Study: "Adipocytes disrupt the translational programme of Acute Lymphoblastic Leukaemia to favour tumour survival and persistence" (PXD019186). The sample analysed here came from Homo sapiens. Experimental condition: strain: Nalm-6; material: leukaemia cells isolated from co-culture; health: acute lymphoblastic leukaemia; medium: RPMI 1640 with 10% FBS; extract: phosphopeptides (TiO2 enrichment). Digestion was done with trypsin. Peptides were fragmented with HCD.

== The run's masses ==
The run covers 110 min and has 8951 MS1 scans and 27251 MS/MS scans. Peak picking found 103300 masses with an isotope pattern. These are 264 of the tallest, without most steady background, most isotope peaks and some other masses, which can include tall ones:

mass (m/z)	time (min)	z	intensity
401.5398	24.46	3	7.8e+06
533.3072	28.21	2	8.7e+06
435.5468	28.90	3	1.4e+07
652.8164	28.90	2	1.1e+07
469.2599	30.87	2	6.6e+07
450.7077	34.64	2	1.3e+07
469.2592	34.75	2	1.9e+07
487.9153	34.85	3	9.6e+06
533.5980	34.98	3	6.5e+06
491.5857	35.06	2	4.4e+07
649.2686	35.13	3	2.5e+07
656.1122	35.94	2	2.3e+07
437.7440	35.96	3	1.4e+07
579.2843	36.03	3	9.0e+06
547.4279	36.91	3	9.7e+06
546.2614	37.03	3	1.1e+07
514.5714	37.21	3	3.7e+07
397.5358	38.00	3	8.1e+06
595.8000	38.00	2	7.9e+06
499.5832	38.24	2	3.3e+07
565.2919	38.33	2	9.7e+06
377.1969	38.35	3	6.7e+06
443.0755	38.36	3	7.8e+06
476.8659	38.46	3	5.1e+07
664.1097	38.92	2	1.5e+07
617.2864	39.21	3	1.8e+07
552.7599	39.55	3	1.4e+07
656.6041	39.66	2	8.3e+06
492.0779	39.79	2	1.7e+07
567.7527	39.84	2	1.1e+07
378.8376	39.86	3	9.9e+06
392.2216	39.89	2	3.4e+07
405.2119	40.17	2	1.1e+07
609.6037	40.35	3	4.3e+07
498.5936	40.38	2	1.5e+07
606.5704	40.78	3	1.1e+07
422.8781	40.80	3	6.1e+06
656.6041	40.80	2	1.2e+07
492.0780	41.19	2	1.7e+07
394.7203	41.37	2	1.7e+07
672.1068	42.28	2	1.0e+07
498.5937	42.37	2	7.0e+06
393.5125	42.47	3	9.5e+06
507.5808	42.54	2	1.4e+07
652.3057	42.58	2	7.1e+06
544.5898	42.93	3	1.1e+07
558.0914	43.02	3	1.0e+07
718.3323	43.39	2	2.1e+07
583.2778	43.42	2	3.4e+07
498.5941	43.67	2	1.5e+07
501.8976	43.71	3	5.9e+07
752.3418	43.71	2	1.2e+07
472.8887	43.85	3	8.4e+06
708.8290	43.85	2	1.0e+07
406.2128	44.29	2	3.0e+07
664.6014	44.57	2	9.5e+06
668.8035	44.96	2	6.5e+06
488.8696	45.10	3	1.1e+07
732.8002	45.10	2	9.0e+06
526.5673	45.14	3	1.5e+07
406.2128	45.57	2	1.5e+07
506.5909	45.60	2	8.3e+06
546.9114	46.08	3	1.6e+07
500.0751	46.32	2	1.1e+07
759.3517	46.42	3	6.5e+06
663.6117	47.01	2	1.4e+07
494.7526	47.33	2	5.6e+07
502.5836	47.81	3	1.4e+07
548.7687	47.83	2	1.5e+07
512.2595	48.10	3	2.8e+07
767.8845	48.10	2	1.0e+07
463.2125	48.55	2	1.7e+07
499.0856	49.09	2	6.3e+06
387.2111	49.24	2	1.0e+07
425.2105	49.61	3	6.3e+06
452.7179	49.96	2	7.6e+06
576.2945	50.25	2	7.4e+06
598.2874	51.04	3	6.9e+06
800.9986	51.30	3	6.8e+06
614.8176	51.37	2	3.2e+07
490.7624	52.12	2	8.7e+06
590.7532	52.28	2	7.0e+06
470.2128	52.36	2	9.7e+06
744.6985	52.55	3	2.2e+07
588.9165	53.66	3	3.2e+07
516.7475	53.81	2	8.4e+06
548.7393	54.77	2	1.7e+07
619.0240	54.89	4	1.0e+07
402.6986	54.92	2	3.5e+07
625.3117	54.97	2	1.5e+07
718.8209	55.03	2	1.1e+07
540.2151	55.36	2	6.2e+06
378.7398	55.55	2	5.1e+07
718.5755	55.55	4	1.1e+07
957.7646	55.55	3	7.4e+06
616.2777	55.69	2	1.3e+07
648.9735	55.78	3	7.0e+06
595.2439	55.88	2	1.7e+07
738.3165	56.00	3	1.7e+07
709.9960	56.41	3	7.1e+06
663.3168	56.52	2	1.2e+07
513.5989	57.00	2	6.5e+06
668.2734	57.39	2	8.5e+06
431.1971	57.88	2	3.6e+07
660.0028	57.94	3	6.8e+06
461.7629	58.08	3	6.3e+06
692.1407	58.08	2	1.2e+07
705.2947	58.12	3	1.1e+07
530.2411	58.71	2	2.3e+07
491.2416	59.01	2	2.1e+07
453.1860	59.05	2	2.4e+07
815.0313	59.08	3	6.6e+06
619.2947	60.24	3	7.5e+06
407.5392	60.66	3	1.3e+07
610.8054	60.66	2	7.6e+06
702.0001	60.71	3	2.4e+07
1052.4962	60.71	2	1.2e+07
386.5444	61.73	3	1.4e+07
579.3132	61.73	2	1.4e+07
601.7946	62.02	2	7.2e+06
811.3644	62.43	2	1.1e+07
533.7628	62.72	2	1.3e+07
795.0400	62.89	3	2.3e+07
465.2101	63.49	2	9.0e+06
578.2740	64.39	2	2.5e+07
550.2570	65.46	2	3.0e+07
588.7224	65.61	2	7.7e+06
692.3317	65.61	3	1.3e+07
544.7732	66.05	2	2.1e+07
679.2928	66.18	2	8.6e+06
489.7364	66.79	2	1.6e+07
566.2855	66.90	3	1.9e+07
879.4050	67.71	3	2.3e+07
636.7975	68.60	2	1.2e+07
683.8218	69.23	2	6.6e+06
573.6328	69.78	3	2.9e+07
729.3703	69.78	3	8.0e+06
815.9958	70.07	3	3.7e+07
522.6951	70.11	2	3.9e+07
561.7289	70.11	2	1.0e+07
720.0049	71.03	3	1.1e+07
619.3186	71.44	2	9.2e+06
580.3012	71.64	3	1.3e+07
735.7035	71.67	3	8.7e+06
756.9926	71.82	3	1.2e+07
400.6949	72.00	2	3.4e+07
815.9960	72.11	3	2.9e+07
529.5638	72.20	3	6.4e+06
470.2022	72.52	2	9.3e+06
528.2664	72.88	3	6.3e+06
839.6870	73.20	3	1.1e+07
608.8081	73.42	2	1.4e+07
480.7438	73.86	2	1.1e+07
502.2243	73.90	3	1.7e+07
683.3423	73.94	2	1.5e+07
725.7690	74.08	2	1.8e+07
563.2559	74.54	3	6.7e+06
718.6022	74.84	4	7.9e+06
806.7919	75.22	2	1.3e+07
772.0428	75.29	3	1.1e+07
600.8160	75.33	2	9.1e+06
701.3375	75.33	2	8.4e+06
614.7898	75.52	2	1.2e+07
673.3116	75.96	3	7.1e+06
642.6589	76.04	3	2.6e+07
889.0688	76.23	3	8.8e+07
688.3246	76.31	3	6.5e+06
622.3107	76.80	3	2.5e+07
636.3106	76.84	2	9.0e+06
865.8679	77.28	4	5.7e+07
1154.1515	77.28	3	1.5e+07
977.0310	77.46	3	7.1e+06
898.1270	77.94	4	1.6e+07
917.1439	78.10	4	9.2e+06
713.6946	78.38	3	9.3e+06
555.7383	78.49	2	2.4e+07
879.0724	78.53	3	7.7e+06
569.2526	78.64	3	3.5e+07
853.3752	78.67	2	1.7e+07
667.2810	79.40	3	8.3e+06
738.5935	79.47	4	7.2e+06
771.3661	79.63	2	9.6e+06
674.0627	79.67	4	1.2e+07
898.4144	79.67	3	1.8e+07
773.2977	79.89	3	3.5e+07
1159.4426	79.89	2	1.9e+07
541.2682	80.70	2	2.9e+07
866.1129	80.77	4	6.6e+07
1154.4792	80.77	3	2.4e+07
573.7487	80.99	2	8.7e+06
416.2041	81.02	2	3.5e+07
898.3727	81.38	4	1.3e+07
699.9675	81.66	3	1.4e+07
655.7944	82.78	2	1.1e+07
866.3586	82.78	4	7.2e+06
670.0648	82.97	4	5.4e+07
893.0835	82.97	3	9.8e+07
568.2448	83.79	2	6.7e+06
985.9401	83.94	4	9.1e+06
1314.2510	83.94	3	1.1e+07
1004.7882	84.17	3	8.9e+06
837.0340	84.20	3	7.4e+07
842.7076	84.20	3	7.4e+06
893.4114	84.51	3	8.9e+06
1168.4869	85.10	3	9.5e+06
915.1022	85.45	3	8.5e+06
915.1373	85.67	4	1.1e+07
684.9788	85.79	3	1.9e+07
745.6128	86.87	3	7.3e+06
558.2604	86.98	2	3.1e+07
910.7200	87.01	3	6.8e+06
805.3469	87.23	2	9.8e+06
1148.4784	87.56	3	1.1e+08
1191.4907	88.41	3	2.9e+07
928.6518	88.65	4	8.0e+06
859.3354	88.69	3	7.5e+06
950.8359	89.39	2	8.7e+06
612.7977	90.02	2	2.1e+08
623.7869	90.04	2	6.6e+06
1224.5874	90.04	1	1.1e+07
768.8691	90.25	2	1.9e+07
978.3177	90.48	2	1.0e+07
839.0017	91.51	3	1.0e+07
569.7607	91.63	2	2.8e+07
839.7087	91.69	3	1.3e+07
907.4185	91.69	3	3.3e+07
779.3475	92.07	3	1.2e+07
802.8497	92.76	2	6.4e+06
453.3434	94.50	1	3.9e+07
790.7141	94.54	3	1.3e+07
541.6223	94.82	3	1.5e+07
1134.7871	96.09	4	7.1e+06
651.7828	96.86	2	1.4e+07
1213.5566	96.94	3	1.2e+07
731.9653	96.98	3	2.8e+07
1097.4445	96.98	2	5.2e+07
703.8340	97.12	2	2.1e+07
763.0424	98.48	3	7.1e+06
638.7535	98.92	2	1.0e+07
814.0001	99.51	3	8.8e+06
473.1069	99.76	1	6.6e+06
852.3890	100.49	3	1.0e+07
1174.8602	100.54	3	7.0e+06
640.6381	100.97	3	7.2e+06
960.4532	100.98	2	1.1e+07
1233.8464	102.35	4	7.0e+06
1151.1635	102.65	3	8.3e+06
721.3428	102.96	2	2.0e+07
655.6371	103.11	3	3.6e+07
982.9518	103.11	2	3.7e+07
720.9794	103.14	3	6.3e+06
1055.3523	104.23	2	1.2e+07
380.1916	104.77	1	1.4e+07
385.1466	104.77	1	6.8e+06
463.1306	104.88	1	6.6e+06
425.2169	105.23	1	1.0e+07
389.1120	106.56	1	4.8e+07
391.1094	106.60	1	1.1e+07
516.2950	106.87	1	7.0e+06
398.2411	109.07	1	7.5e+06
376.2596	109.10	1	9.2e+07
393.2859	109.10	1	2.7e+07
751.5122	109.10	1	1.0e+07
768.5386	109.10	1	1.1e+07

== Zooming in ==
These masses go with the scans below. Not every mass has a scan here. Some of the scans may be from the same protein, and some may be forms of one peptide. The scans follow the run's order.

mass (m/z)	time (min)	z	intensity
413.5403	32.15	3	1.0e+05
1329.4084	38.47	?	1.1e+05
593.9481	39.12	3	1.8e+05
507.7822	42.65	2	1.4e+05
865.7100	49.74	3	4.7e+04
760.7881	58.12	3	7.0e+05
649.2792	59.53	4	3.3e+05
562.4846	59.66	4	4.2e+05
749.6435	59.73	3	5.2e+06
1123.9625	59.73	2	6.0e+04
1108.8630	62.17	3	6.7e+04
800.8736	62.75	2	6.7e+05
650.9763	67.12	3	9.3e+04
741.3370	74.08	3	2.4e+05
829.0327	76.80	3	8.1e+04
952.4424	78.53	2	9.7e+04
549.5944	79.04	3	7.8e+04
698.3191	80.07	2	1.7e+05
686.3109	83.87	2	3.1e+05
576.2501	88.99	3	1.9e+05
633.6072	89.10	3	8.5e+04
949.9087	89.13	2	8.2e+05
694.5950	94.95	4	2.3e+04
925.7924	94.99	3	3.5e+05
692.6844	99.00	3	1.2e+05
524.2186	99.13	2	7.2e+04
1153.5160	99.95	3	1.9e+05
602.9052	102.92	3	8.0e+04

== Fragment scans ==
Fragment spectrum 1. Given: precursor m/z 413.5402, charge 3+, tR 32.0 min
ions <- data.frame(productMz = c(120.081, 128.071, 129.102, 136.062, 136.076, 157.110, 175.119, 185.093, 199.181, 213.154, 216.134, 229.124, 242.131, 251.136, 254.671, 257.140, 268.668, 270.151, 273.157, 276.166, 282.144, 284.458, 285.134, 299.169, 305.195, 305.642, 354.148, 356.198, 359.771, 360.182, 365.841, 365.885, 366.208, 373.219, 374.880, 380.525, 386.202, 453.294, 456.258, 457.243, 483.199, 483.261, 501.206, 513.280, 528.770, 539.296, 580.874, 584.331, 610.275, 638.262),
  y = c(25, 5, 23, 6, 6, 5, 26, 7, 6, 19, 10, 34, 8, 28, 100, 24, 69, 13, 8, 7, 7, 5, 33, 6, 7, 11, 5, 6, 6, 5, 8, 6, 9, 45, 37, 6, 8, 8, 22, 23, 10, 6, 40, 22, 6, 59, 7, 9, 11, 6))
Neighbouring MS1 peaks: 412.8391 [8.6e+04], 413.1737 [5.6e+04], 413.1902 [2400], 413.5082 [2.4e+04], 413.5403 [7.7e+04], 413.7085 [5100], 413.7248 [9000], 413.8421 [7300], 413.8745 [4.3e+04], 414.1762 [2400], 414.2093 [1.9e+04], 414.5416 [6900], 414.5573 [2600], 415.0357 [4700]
Possible sequences:
* RKPAMTT[Phospho]PTR - 85%
* RKPAMT[Phospho]TPTR - 5%
These differ only in where the modification sits.
Identified fragments, assuming the first: 157.110: y1-H2O+ | 175.119: y1+ | 276.166: y2+ | 373.219: y3+ | 453.294: b4+ | 456.258: y4-H3PO4+ | 584.331: b5+

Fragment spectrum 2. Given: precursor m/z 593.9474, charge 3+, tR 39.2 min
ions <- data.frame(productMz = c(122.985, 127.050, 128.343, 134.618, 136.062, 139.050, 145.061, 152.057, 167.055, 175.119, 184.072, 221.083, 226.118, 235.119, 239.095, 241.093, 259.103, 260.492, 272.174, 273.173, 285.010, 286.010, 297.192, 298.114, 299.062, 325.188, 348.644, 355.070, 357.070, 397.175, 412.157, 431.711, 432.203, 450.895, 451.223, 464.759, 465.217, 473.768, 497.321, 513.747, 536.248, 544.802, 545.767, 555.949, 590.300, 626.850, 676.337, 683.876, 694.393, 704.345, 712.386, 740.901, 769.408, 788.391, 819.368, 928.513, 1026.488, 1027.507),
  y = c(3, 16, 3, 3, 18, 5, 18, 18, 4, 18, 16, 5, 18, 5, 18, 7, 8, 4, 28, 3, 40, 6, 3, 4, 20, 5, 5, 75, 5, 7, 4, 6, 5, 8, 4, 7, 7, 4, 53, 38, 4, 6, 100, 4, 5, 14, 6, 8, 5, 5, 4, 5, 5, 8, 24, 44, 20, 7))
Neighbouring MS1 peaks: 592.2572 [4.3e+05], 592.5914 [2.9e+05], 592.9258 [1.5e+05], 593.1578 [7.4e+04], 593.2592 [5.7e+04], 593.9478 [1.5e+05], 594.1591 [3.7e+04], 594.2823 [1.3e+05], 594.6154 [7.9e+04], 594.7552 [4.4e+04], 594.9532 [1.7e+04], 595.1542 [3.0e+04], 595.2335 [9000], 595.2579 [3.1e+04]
Possible sequences:
* GSGGGGGPQVPHQS[Phospho]PPKR - 99%
Identified fragments: 127.050: b2-H2O+ | 145.061: b2+ | 175.119: y1+ | 184.072: b3-H2O+ | 241.093: b4-H2O+ | 259.103: b4+ | 298.114: b5-H2O+ | 325.188: internal-PQV | 412.157: b7-H2O+ | 464.759: y8-H3PO4++ | 465.217: y7++ | 497.321: y4+ | 513.747: y8++ | 626.850: y11-H3PO4++ | 683.876: y13-H3PO4++ | 694.393: y6-H3PO4+ | 704.345: y12++ | 712.386: y14-H3PO4++ | 769.408: y16-H3PO4++ | 928.513: y8-H3PO4+ | 1026.488: y8+

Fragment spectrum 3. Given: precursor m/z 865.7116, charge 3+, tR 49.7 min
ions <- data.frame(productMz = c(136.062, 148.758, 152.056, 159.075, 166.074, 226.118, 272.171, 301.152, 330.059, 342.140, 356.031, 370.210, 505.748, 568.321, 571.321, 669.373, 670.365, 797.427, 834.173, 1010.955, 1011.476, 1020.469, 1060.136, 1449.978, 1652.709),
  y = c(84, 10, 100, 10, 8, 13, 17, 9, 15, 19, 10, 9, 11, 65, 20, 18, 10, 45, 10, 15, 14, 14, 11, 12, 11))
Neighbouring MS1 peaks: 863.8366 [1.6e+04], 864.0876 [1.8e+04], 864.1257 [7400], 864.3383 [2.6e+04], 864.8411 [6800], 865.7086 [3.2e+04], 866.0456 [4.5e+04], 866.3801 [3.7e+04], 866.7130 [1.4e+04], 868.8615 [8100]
Possible sequences:
* SAS[Phospho]NVPSGKSTDEEEEAQTPQAPR - 30%
* SASNVPS[Phospho]GKSTDEEEEAQTPQAPR - 25%
* SASNVPSGKS[Phospho]TDEEEEAQTPQAPR - 15%
* SASNVPSGKST[Phospho]DEEEEAQTPQAPR - 10%
These differ only in where the modification sits.
Identified fragments, assuming the first: 159.075: b2+ | 272.171: y2+ | 301.152: internal-AQT | 342.140: b4-H3PO4+ | 370.210: internal-PSGK | 568.321: y5+ | 669.373: y6+ | 797.427: y7+ | 1020.469: y19-NH3++

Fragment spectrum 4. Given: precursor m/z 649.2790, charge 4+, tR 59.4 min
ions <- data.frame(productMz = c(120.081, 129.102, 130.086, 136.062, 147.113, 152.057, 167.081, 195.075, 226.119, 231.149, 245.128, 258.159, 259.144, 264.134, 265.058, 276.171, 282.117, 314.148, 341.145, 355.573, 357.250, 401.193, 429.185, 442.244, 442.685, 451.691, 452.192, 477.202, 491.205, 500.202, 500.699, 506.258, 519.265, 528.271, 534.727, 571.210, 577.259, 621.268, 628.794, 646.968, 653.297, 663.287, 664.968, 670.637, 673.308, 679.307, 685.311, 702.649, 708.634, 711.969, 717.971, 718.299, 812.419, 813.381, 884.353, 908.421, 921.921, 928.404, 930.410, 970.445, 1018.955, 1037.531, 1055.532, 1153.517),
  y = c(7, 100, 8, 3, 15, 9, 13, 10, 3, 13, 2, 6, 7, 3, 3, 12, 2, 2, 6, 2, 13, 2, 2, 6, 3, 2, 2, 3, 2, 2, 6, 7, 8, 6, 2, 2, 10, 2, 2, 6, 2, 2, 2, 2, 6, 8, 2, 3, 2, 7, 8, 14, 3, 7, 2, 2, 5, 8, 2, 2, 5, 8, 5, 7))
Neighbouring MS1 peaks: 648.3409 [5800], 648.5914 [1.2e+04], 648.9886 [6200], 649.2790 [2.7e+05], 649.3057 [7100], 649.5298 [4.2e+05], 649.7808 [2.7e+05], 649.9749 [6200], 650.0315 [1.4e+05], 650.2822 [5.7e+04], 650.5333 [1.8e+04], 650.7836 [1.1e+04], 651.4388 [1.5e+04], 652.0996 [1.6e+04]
Possible sequences:
* KFPS[Phospho]PPHSSN[Deamidated]GHSPQDTST[Phospho]SPIK - 85%
Identified fragments: 120.081: immonium F | 129.102: y1-H2O+ | 130.086: y1-NH3+ | 147.113: y1+ | 258.159: b2-H2O+ | 259.144: b2-NH3+ | 276.171: b2+ | 282.117: internal-GHS | 341.145: internal-PQD | 357.250: y3+ | 442.244: b4-H3PO4+ | 452.192: b12+++ | 528.271: y10-H3PO4++ | 577.259: y10++ | 621.268: internal-PPHSSN[Deamidated] | 628.794: b12-H3PO4++ | 813.381: y7+ | 928.404: y8+ | 1055.532: y10-H3PO4+ | 1153.517: y10+

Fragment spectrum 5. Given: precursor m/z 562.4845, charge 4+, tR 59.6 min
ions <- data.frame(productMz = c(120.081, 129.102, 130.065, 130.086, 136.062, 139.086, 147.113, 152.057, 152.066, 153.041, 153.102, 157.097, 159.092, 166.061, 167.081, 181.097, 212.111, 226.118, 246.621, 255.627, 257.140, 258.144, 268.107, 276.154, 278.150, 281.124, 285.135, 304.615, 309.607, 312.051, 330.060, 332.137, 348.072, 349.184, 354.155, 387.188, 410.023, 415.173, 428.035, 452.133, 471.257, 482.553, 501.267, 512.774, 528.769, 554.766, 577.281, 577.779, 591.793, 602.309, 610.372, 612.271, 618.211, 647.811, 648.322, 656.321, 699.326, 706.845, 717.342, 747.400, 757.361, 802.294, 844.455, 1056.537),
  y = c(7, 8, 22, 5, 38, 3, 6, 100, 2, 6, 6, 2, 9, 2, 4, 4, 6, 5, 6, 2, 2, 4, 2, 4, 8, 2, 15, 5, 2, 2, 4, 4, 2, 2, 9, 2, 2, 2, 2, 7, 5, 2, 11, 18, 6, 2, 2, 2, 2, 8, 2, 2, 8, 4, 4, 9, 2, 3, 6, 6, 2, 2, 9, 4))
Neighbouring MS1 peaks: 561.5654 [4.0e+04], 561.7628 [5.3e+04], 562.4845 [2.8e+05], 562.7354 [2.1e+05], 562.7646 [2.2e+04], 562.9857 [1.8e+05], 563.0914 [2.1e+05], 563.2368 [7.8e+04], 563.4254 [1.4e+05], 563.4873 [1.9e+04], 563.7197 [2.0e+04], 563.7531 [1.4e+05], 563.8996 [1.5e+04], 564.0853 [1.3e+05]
Possible sequences:
* FHS[Phospho]PSTTWS[Phospho]PNKDTPQEK - 98%
Identified fragments: 120.081: immonium F | 129.102: y1-H2O+ | 130.086: y1-NH3+ | 147.113: y1+ | 159.092: immonium W | 257.140: a2+ | 258.144: y2-H2O+ | 276.154: y2+ | 285.135: b2+ | 309.607: b5-H2O++ | 354.155: b3-H3PO4+ | 387.188: y3-NH3+ | 452.133: b3+ | 501.267: y4+ | 528.769: y9++ | 602.309: y5+ | 612.271: y10++ | 618.211: b5-H2O+ | 656.321: y11-H3PO4++ | 699.326: y6-H2O+ | 706.845: y12-H3PO4++ | 717.342: y6+ | 757.361: y13-H3PO4++ | 1056.537: y9+

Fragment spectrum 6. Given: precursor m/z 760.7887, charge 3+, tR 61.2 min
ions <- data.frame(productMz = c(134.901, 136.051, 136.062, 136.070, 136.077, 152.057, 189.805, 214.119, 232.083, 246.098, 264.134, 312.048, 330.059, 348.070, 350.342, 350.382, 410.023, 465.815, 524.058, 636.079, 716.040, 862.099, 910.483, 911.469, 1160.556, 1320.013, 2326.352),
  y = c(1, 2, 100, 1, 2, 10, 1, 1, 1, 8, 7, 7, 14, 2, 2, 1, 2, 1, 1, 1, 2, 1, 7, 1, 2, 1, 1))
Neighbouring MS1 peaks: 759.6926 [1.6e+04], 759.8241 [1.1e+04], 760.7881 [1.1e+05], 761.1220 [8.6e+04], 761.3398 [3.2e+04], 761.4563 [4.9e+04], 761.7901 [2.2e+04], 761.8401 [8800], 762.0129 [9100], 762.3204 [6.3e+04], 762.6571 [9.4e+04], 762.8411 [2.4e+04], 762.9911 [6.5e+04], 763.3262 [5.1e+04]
Possible sequences: no confident match

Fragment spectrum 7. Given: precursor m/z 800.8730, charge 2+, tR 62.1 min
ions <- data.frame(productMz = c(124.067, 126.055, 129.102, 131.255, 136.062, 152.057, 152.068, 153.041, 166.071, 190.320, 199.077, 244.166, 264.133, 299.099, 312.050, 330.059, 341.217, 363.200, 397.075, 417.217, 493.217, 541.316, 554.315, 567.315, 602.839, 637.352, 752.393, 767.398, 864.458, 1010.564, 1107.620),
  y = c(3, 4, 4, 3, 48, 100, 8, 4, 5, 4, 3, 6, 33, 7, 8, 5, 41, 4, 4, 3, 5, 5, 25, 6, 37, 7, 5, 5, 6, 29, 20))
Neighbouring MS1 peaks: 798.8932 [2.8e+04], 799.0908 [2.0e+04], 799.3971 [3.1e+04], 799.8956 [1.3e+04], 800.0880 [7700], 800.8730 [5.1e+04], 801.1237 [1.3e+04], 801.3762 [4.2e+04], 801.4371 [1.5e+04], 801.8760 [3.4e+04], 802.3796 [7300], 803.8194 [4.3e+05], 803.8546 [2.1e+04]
Possible sequences:
* DNS[Phospho]PPPAFKPEPPK - 99%
Identified fragments: 129.102: y1-H2O+ | 244.166: y2+ | 299.099: b3-H3PO4+ | 341.217: y3+ | 363.200: internal-PPPA | 397.075: b3+ | 541.316: internal-PPAFK | 554.315: y10++ | 567.315: y5+ | 602.839: y11++ | 637.352: y12-H3PO4++ | 1010.564: y9+ | 1107.620: y10+

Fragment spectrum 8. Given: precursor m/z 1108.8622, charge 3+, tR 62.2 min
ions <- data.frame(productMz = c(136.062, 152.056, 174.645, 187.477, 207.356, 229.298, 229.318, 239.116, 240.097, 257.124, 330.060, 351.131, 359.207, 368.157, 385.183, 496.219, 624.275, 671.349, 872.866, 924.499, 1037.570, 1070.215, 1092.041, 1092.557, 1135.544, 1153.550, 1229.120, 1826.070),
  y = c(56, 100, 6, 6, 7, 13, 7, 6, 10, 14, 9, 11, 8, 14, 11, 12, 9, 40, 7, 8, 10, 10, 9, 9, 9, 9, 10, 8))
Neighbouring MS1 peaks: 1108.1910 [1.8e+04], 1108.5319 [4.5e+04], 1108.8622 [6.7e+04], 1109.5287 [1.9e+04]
Possible sequences:
* QQQQQQQQQQQQQQHSAVLALS[Phospho]PSQSPR as its M+2 isotope - 85%
Identified fragments: 239.116: b2-H2O+ | 240.097: b2-NH3+ | 257.124: b2+ | 359.207: y3+ | 368.157: b3-NH3+ | 385.183: b3+ | 496.219: b4-NH3+ | 624.275: b5-NH3+ | 671.349: y6+ | 924.499: y9-H3PO4+ | 1037.570: y10-H3PO4+ | 1135.544: y10+ | 1153.550: b9+

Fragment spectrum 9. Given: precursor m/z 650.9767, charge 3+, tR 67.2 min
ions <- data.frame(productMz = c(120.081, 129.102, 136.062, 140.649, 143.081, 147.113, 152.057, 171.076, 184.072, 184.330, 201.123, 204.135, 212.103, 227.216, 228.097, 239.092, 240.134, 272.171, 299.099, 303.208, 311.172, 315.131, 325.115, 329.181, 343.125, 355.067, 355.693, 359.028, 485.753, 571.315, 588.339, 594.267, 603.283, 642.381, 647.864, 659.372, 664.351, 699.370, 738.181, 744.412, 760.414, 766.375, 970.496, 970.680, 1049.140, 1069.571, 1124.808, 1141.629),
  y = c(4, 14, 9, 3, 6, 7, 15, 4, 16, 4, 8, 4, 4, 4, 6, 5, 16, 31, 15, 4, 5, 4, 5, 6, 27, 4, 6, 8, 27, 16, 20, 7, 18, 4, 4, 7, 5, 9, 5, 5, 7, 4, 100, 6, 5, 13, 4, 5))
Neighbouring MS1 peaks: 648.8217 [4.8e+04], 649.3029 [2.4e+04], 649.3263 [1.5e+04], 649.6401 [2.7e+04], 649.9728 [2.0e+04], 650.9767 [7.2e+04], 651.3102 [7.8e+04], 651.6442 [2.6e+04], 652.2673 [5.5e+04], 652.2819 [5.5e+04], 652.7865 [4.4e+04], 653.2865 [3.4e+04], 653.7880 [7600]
Possible sequences:
* S[Phospho]TGDIAGTVVPETNKEPR - 60%
* ST[Phospho]GDIAGTVVPETNKEPR - 30%
These differ only in where the modification sits.
Identified fragments, assuming the first: 171.076: b2-H3PO4+ | 201.123: internal-TV | 228.097: b3-H3PO4+ | 272.171: y2+ | 329.181: internal-AGTV | 343.125: b4-H3PO4+ | 485.753: y8++ | 699.370: y13++ | 744.412: y6+ | 970.496: y8+ | 1069.571: y9+

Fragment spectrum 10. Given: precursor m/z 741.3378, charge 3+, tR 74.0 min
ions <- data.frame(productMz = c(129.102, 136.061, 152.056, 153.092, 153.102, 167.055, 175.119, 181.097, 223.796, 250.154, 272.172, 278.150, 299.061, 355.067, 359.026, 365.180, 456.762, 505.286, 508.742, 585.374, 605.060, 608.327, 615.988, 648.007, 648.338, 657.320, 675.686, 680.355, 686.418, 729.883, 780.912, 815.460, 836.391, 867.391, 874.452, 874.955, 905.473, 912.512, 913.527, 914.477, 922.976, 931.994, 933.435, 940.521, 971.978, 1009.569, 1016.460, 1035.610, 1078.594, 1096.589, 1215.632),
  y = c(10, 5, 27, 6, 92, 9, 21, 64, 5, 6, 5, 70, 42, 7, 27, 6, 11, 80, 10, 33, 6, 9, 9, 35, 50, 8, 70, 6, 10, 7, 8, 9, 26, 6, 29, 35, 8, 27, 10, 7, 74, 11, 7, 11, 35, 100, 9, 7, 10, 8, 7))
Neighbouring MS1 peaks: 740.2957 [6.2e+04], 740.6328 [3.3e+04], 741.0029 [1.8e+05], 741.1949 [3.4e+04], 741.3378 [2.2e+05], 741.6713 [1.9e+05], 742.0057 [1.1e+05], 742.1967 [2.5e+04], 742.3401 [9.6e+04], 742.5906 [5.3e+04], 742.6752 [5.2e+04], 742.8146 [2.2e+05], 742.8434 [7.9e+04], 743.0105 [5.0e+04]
Possible sequences:
* T[Phospho]PPSTTVGSHS[Phospho]PPETPVLTR as its M+1 isotope - 90%
* T[Phospho]PPSTTVGS[Phospho]HSPPETPVLTR as its M+1 isotope - 10%
These differ only in where the modification sits.
Identified fragments, assuming the first: 175.119: y1+ | 181.097: b2-H3PO4+ | 278.150: b3-H3PO4+ | 365.180: b4-H3PO4+ | 456.762: y8++ | 505.286: y9++ | 585.374: y5+ | 608.327: y11-H3PO4++ | 657.320: y11++ | 680.355: y13-H3PO4++ | 686.418: y6+ | 729.883: y14-H3PO4++ | 815.460: y7+ | 874.452: y17-H3PO4++ | 874.955: y17-H3PO4++ isotope | 912.512: y8+ | 922.976: y18-H3PO4++ | 971.978: y18++ | 1009.569: y9+ | 1078.594: y10-H3PO4+ | 1215.632: y11-H3PO4+

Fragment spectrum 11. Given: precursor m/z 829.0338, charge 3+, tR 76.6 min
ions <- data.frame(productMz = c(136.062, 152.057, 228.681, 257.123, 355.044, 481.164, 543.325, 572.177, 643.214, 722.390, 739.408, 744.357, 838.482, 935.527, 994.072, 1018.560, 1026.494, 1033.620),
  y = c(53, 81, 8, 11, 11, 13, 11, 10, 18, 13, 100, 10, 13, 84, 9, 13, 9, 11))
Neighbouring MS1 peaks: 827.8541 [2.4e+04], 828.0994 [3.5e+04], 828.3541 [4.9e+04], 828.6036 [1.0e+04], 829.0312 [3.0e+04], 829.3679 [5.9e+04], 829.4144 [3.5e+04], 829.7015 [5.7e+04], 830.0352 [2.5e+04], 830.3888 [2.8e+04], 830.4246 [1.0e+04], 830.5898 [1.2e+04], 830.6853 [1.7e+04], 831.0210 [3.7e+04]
Possible sequences:
* [Gln->pyro-Glu]-QENC[Carbamidomethyl]GAQQVPAGPGTST[Phospho]PPSSPVR - 35%
* [Gln->pyro-Glu]-QENC[Carbamidomethyl]GAQQVPAGPGTS[Phospho]TPPSSPVR - 15%
* [Gln->pyro-Glu]-QENC[Carbamidomethyl]GAQQVPAGPGT[Phospho]STPPSSPVR - 10%
These differ only in where the modification sits.
Identified fragments, assuming the first: 257.123: internal-GAQ | 572.177: b5+ | 643.214: b6+ | 722.390: y7-NH3+ | 739.408: y7+ | 744.357: y15++

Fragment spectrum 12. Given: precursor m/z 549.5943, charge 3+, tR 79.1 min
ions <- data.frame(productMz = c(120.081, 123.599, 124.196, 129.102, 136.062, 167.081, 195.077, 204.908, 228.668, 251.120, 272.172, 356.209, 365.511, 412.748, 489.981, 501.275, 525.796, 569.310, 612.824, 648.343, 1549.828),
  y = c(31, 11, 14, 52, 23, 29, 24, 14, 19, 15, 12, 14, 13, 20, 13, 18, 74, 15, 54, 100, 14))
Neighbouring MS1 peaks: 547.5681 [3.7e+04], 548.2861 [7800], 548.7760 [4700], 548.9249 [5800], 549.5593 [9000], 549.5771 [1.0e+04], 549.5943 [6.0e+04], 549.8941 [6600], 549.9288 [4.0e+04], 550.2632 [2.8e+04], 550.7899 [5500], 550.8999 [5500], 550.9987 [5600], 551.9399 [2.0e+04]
Possible sequences:
* SS[Phospho]PASSPELPWRPR - 70%
* S[Phospho]SPASSPELPWRPR - 25%
These differ only in where the modification sits.
Identified fragments, assuming the first: 272.172: y2+ | 356.209: y5++ | 412.748: y6++ | 525.796: y8++ | 569.310: y9++ | 612.824: y10++ | 648.343: y11++

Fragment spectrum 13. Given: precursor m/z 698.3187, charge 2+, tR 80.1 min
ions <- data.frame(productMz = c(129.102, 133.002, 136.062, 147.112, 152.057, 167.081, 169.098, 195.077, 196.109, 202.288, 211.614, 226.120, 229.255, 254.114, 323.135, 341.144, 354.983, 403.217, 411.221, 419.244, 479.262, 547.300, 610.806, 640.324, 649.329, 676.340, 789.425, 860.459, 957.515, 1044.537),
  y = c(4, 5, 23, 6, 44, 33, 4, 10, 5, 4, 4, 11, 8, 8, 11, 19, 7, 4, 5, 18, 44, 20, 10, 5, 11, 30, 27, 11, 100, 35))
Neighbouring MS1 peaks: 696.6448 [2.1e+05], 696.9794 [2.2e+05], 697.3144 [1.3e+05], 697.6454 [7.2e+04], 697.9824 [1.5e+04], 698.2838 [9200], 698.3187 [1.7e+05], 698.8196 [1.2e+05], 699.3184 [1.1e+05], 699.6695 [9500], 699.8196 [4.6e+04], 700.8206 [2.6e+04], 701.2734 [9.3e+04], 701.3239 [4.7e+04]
Possible sequences:
* SS[Phospho]PSPALEQPFR - 80%
* S[Phospho]SPSPALEQPFR - 15%
These differ only in where the modification sits.
Identified fragments, assuming the first: 169.098: internal-PA | 226.120: internal-QP | 254.114: b3-H3PO4+ | 341.144: b4-H3PO4+ | 411.221: internal-PALE | 419.244: y3+ | 479.262: y8++ | 547.300: y4+ | 649.329: precursor-H3PO4++ | 676.340: y5+ | 789.425: y6+ | 860.459: y7+ | 957.515: y8+ | 1044.537: y9+

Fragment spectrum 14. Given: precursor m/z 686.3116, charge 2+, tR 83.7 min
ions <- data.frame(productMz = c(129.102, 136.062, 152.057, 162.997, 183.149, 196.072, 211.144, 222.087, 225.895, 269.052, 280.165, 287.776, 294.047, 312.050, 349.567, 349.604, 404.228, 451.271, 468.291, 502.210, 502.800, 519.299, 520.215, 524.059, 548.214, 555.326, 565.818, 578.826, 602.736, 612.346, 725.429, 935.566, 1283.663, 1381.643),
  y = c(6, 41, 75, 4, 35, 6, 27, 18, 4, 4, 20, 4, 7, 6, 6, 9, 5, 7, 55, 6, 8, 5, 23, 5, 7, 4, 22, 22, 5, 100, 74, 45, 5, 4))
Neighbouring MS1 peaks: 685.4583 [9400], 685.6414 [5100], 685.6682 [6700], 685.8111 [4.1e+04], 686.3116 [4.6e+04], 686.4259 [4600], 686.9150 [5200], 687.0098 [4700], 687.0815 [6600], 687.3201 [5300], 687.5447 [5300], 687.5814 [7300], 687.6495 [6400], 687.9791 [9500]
Possible sequences:
* S[Phospho]TS[Phospho]PIIGSPPVR as its M+1 isotope - 70%
* ST[Phospho]S[Phospho]PIIGSPPVR as its M+1 isotope - 25%
These differ only in where the modification sits.
Identified fragments, assuming the first: 183.149: internal-PI-CO | 211.144: internal-PI | 269.052: b2+ | 468.291: y4+ | 502.800: y10-H3PO4++ | 548.214: b5-H3PO4+ | 555.326: y5+ | 612.346: y6+ | 725.429: y7+ | 935.566: y9+

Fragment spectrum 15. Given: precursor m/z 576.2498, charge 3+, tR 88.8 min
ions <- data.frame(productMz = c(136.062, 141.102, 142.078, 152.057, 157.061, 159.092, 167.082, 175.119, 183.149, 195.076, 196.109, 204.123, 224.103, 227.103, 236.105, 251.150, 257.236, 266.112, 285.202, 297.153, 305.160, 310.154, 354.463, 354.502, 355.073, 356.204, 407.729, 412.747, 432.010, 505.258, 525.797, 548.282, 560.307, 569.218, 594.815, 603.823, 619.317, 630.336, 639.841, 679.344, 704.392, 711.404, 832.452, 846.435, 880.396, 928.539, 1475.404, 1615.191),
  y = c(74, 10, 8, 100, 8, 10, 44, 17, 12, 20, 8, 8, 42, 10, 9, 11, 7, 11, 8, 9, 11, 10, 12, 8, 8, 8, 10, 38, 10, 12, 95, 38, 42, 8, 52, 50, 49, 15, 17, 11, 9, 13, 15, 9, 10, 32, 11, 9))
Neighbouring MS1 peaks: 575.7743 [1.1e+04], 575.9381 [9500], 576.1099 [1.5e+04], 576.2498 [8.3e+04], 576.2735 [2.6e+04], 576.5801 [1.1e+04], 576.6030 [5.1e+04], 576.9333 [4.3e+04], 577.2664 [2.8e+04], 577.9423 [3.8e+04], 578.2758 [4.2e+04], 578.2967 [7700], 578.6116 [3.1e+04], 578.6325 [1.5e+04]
Possible sequences:
* SS[Phospho]PASS[Phospho]PELPWRPR - 80%
* S[Phospho]SPASS[Phospho]PELPWRPR - 20%
These differ only in where the modification sits.
Identified fragments, assuming the first: 157.061: b2-H3PO4+ | 159.092: immonium W | 175.119: y1+ | 356.204: y5++ | 412.747: y6++ | 525.797: y8++ | 560.307: y9-H3PO4++ | 603.823: y10-H3PO4++ | 711.404: y5+

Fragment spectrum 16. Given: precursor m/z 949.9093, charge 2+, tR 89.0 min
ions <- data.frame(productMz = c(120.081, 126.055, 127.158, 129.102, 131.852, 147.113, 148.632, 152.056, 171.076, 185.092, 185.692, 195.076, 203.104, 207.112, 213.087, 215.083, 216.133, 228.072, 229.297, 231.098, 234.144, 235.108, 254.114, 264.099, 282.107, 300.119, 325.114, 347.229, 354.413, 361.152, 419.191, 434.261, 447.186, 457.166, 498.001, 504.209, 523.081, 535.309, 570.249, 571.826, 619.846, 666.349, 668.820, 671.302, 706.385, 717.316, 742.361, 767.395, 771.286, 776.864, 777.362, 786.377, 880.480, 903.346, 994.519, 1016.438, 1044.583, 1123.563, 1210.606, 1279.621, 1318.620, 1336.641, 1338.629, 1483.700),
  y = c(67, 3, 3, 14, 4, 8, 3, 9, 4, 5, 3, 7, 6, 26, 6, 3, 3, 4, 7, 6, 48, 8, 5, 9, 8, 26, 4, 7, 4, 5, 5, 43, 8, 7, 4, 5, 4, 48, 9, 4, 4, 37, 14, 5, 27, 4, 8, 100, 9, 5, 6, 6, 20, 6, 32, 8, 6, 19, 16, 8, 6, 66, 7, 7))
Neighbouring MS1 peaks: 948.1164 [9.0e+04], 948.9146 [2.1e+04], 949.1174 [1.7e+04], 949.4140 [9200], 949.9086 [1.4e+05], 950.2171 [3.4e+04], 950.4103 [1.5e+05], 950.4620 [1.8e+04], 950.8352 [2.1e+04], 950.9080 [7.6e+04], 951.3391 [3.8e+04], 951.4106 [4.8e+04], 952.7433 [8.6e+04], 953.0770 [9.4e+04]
Possible sequences:
* ETSFGS[Phospho]SENITMTSLSK - 98%
Identified fragments: 120.081: immonium F | 129.102: y1-H2O+ | 147.113: y1+ | 203.104: a2+ | 207.112: internal-SF-CO | 213.087: b2-H2O+ | 216.133: y2-H2O+ | 231.098: b2+ | 234.144: y2+ | 235.108: internal-SF | 300.119: b3-H2O+ | 347.229: y3+ | 434.261: y4+ | 447.186: b4-H2O+ | 504.209: b5-H2O+ | 535.309: y5+ | 666.349: y6+ | 668.820: y13-H3PO4++ | 742.361: y14-H3PO4++ | 767.395: y7+ | 880.480: y8+ | 994.519: y9+ | 1123.563: y10+ | 1210.606: y11+ | 1279.621: y12-H3PO4+ | 1336.641: y13-H3PO4+ | 1483.700: y14-H3PO4+

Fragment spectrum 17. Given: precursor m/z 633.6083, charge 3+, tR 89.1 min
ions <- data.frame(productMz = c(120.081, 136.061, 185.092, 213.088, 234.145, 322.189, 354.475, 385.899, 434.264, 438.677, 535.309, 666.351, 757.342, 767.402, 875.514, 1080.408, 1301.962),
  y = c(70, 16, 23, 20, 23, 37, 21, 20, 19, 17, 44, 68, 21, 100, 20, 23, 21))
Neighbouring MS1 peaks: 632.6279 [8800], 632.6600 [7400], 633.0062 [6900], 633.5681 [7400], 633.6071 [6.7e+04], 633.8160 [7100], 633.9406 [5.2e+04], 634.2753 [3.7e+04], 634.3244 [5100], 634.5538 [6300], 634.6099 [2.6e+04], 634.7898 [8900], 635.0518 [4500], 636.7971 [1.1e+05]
Possible sequences:
* ETSFGS[Phospho]SENITMTSLSK - 25%
* ETSFGSS[Phospho]ENITMTSLSK - 25%
* ETS[Phospho]FGSSENITMTSLSK - 20%
* ET[Phospho]SFGSSENITMTSLSK - 15%
These differ only in where the modification sits.
Identified fragments, assuming the first: 120.081: immonium F | 213.088: b2-H2O+ | 234.145: y2+ | 434.264: y4+ | 535.309: y5+ | 666.351: y6+ | 767.402: y7+

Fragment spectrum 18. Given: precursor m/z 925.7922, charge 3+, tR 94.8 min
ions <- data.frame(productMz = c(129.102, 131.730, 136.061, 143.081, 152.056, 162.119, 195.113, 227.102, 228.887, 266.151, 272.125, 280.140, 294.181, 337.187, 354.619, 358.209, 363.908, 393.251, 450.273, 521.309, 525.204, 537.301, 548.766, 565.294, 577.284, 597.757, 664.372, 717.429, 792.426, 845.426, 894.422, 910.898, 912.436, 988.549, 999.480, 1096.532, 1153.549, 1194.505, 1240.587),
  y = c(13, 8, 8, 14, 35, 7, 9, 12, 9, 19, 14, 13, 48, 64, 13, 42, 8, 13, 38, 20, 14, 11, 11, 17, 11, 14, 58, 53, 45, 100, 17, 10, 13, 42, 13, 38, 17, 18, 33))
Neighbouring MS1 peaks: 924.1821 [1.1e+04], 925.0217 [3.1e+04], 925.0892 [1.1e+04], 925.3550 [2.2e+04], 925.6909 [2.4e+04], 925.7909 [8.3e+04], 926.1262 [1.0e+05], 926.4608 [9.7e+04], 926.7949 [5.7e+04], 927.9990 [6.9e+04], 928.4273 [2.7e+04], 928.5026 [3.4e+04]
Possible sequences:
* AAEPPVVQPVPPAALSGPSGEEGLS[Phospho]PGGK - 90%
Identified fragments: 129.102: y1-H2O+ | 143.081: b2+ | 195.113: internal-PP | 227.102: internal-EP | 266.151: internal-PPA | 272.125: b3+ | 294.181: internal-PPV | 337.187: internal-PPAA | 358.209: y4+ | 393.251: internal-PPVV | 450.273: internal-PPAAL | 521.309: internal-PPVVQ | 525.204: y5+ | 537.301: a6+ | 548.766: y12-H3PO4++ | 565.294: b6+ | 577.284: y13-H3PO4++ | 597.757: y12++ | 664.372: b7+ | 792.426: b8+ | 845.426: y19-H3PO4++ | 894.422: y19++ | 912.436: y10-H3PO4+ | 988.549: b10+ | 999.480: y11-H3PO4+ | 1096.532: y12-H3PO4+ | 1153.549: y13-H3PO4+ | 1194.505: y12+ | 1240.587: y14-H3PO4+

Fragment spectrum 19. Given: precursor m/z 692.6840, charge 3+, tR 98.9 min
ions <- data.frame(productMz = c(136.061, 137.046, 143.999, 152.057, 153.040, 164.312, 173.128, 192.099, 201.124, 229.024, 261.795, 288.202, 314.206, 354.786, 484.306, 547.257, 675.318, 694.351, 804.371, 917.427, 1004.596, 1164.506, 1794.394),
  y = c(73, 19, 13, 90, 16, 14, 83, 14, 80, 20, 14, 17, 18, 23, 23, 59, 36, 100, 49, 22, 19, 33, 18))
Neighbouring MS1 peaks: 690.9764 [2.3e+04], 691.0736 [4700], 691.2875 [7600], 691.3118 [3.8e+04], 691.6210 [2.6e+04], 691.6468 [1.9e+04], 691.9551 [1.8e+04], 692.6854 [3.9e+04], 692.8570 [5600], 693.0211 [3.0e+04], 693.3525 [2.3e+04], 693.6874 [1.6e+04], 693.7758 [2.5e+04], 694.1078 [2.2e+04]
Possible sequences:
* TVLVALDTVSC[Carbamidomethyl]LEQGNNSR - 90%
Identified fragments: 173.128: a2+ | 201.124: b2+ | 314.206: b3+ | 484.306: b5+ | 547.257: y5+ | 675.318: y6+ | 804.371: y7+ | 917.427: y8+ | 1164.506: y10+

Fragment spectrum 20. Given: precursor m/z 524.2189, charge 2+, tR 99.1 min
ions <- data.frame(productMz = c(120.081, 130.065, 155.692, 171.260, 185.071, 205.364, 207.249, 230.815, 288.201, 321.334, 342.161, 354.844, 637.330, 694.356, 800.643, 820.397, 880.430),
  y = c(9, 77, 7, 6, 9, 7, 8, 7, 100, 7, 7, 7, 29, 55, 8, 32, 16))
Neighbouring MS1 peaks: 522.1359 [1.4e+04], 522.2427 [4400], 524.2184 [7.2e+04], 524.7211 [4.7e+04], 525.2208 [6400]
Possible sequences:
* S[Phospho]WGSFDLR - 99%
Identified fragments: 120.081: immonium F | 288.201: y2+ | 637.330: y5+ | 694.356: y6+ | 880.430: y7+

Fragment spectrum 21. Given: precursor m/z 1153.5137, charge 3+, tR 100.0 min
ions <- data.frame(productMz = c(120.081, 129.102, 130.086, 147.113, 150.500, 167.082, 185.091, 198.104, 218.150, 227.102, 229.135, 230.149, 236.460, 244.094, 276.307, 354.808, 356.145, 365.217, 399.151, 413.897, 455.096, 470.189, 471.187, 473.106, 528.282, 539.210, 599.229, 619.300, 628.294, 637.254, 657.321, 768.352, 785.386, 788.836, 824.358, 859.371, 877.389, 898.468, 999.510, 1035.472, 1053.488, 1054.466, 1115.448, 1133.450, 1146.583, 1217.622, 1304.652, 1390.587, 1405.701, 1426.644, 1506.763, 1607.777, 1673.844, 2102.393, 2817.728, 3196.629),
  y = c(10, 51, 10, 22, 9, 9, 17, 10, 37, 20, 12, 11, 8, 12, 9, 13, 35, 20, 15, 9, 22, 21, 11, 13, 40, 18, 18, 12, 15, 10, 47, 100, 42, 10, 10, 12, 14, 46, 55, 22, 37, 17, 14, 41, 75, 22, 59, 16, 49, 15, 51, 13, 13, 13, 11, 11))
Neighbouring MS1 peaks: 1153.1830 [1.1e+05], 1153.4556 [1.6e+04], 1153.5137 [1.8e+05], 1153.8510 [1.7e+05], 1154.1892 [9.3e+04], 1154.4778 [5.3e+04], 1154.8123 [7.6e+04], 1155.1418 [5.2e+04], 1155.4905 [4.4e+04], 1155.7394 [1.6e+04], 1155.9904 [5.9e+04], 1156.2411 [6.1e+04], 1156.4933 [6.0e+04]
Possible sequences:
* KTPEGDAS[Phospho]PSTPEENETTTTSAFTIQEYFAK as its M+1 isotope - 95%
Identified fragments: 120.081: immonium F | 129.102: y1-H2O+ | 130.086: y1-NH3+ | 147.113: y1+ | 167.082: internal-PS-H2O | 185.091: internal-PS | 218.150: y2+ | 227.102: internal-PE | 230.149: b2+ | 244.094: internal-EN | 356.145: internal-PEE | 365.217: y3+ | 399.151: internal-PEGD | 470.189: internal-PEEN | 528.282: y4+ | 599.229: internal-PEENE | 628.294: b6+ | 657.321: y5+ | 768.352: b8-H3PO4+ | 785.386: y6+ | 898.468: y7+ | 999.510: y8+ | 1053.488: b11-H3PO4+ | 1133.450: b11-H2O+ | 1146.583: y9+ | 1217.622: y10+ | 1304.652: y11+ | 1405.701: y12+ | 1506.763: y13+

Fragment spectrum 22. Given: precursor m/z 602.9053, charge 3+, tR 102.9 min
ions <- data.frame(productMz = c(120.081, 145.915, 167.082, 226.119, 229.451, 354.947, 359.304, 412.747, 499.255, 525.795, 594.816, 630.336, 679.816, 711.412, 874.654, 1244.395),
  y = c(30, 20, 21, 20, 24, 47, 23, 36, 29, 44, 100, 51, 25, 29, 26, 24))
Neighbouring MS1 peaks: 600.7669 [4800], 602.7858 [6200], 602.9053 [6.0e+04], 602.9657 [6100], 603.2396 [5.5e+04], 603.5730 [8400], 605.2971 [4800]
Possible sequences:
* S[Phospho]S[Phospho]PASS[Phospho]PELPWRPR - 25%
* SS[Phospho]PAS[Phospho]S[Phospho]PELPWRPR - 20%
* S[Phospho]S[Phospho]PAS[Phospho]SPELPWRPR - 5%
* S[Phospho]SPAS[Phospho]S[Phospho]PELPWRPR - 5%
These differ only in where the modification sits.
Identified fragments, assuming the first: 412.747: y6++ | 525.795: y8++ | 679.816: y11-NH3++ | 711.412: y5+

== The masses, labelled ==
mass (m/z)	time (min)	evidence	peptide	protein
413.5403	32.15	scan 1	RKPAMTT[Phospho]PTR (site uncertain)	SCAF11
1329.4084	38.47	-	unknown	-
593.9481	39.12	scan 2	GSGGGGGPQVPHQS[Phospho]PPKR	FAM53C
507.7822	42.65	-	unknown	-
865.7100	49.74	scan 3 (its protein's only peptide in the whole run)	SAS[Phospho]NVPSGKSTDEEEEAQTPQAPR (only a guess)	RCOR3, if the peptide is right (rests on one peptide)
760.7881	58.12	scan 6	unknown	-
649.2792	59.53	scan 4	KFPS[Phospho]PPHSSN[Deamidated]GHSPQDTST[Phospho]SPIK	ZMYND8
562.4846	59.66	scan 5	FHS[Phospho]PSTTWS[Phospho]PNKDTPQEK	SCAF11
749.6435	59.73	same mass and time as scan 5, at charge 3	FHS[Phospho]PSTTWS[Phospho]PNKDTPQEK	SCAF11
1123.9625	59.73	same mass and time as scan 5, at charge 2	FHS[Phospho]PSTTWS[Phospho]PNKDTPQEK	SCAF11
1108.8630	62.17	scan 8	QQQQQQQQQQQQQQHSAVLALS[Phospho]PSQSPR as its M+2 isotope	KMT2D
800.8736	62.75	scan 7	DNS[Phospho]PPPAFKPEPPK	TJP2
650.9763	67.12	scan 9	S[Phospho]TGDIAGTVVPETNKEPR (site uncertain)	TJP2
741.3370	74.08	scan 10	T[Phospho]PPSTTVGSHS[Phospho]PPETPVLTR as its M+1 isotope (site uncertain)	ZMYND8
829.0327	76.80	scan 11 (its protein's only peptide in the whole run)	[Gln->pyro-Glu]-QENC[Carbamidomethyl]GAQQVPAGPGTST[Phospho]PPSSPVR (only a guess)	DUS3L, if the peptide is right (rests on one peptide)
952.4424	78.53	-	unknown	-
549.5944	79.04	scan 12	SS[Phospho]PASSPELPWRPR (site uncertain)	FAM53C
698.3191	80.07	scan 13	SS[Phospho]PSPALEQPFR (site uncertain)	SYNRG
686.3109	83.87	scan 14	S[Phospho]TS[Phospho]PIIGSPPVR as its M+1 isotope (site uncertain)	PATL1
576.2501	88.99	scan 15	SS[Phospho]PASS[Phospho]PELPWRPR (site uncertain)	FAM53C
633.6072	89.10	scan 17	ETSFGS[Phospho]SENITMTSLSK (site uncertain)	SYNRG
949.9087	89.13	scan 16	ETSFGS[Phospho]SENITMTSLSK	SYNRG
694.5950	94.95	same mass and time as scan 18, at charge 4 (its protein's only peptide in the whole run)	AAEPPVVQPVPPAALSGPSGEEGLS[Phospho]PGGK	KDM6B (rests on one peptide)
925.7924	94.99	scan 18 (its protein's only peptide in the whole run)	AAEPPVVQPVPPAALSGPSGEEGLS[Phospho]PGGK	KDM6B (rests on one peptide)
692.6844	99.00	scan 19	TVLVALDTVSC[Carbamidomethyl]LEQGNNSR	KIF4A (or a close relative)
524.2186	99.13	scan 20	S[Phospho]WGSFDLR	NUFIP2
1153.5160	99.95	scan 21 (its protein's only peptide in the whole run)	KTPEGDAS[Phospho]PSTPEENETTTTSAFTIQEYFAK as its M+1 isotope	PINX1 (rests on one peptide)
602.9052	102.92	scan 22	S[Phospho]S[Phospho]PASS[Phospho]PELPWRPR (only a guess)	FAM53C, if the peptide is right

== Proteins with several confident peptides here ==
- Scans 1 and 5: 2 peptides of Protein SCAF11 (SCAF11, Q99590). These scans cover residues 312-321 and 794-811 of its 1463 residues.
- Scans 2, 12 and 15: 2 peptides of Protein FAM53C (FAM53C, Q9NYF3). These scans cover residues 149-166 and 250-263 of its 392 residues. Scan 22 may belong here too.
- Scans 4 and 10: 2 peptides of MYND-type zinc finger-containing chromatin reader ZMYND8 (ZMYND8, Q9ULU4). These scans cover residues 21-43 and 746-765 of its 1186 residues.
- Scans 7 and 9: 2 peptides of Tight junction protein 2 (TJP2, Q9UDY2). These scans cover residues 461-478 and 984-997 of its 1190 residues.
- Scans 13, 16 and 17: 2 peptides of Synergin gamma (SYNRG, Q9UMZ2). These scans cover residues 930-946 and 1084-1095 of its 1314 residues.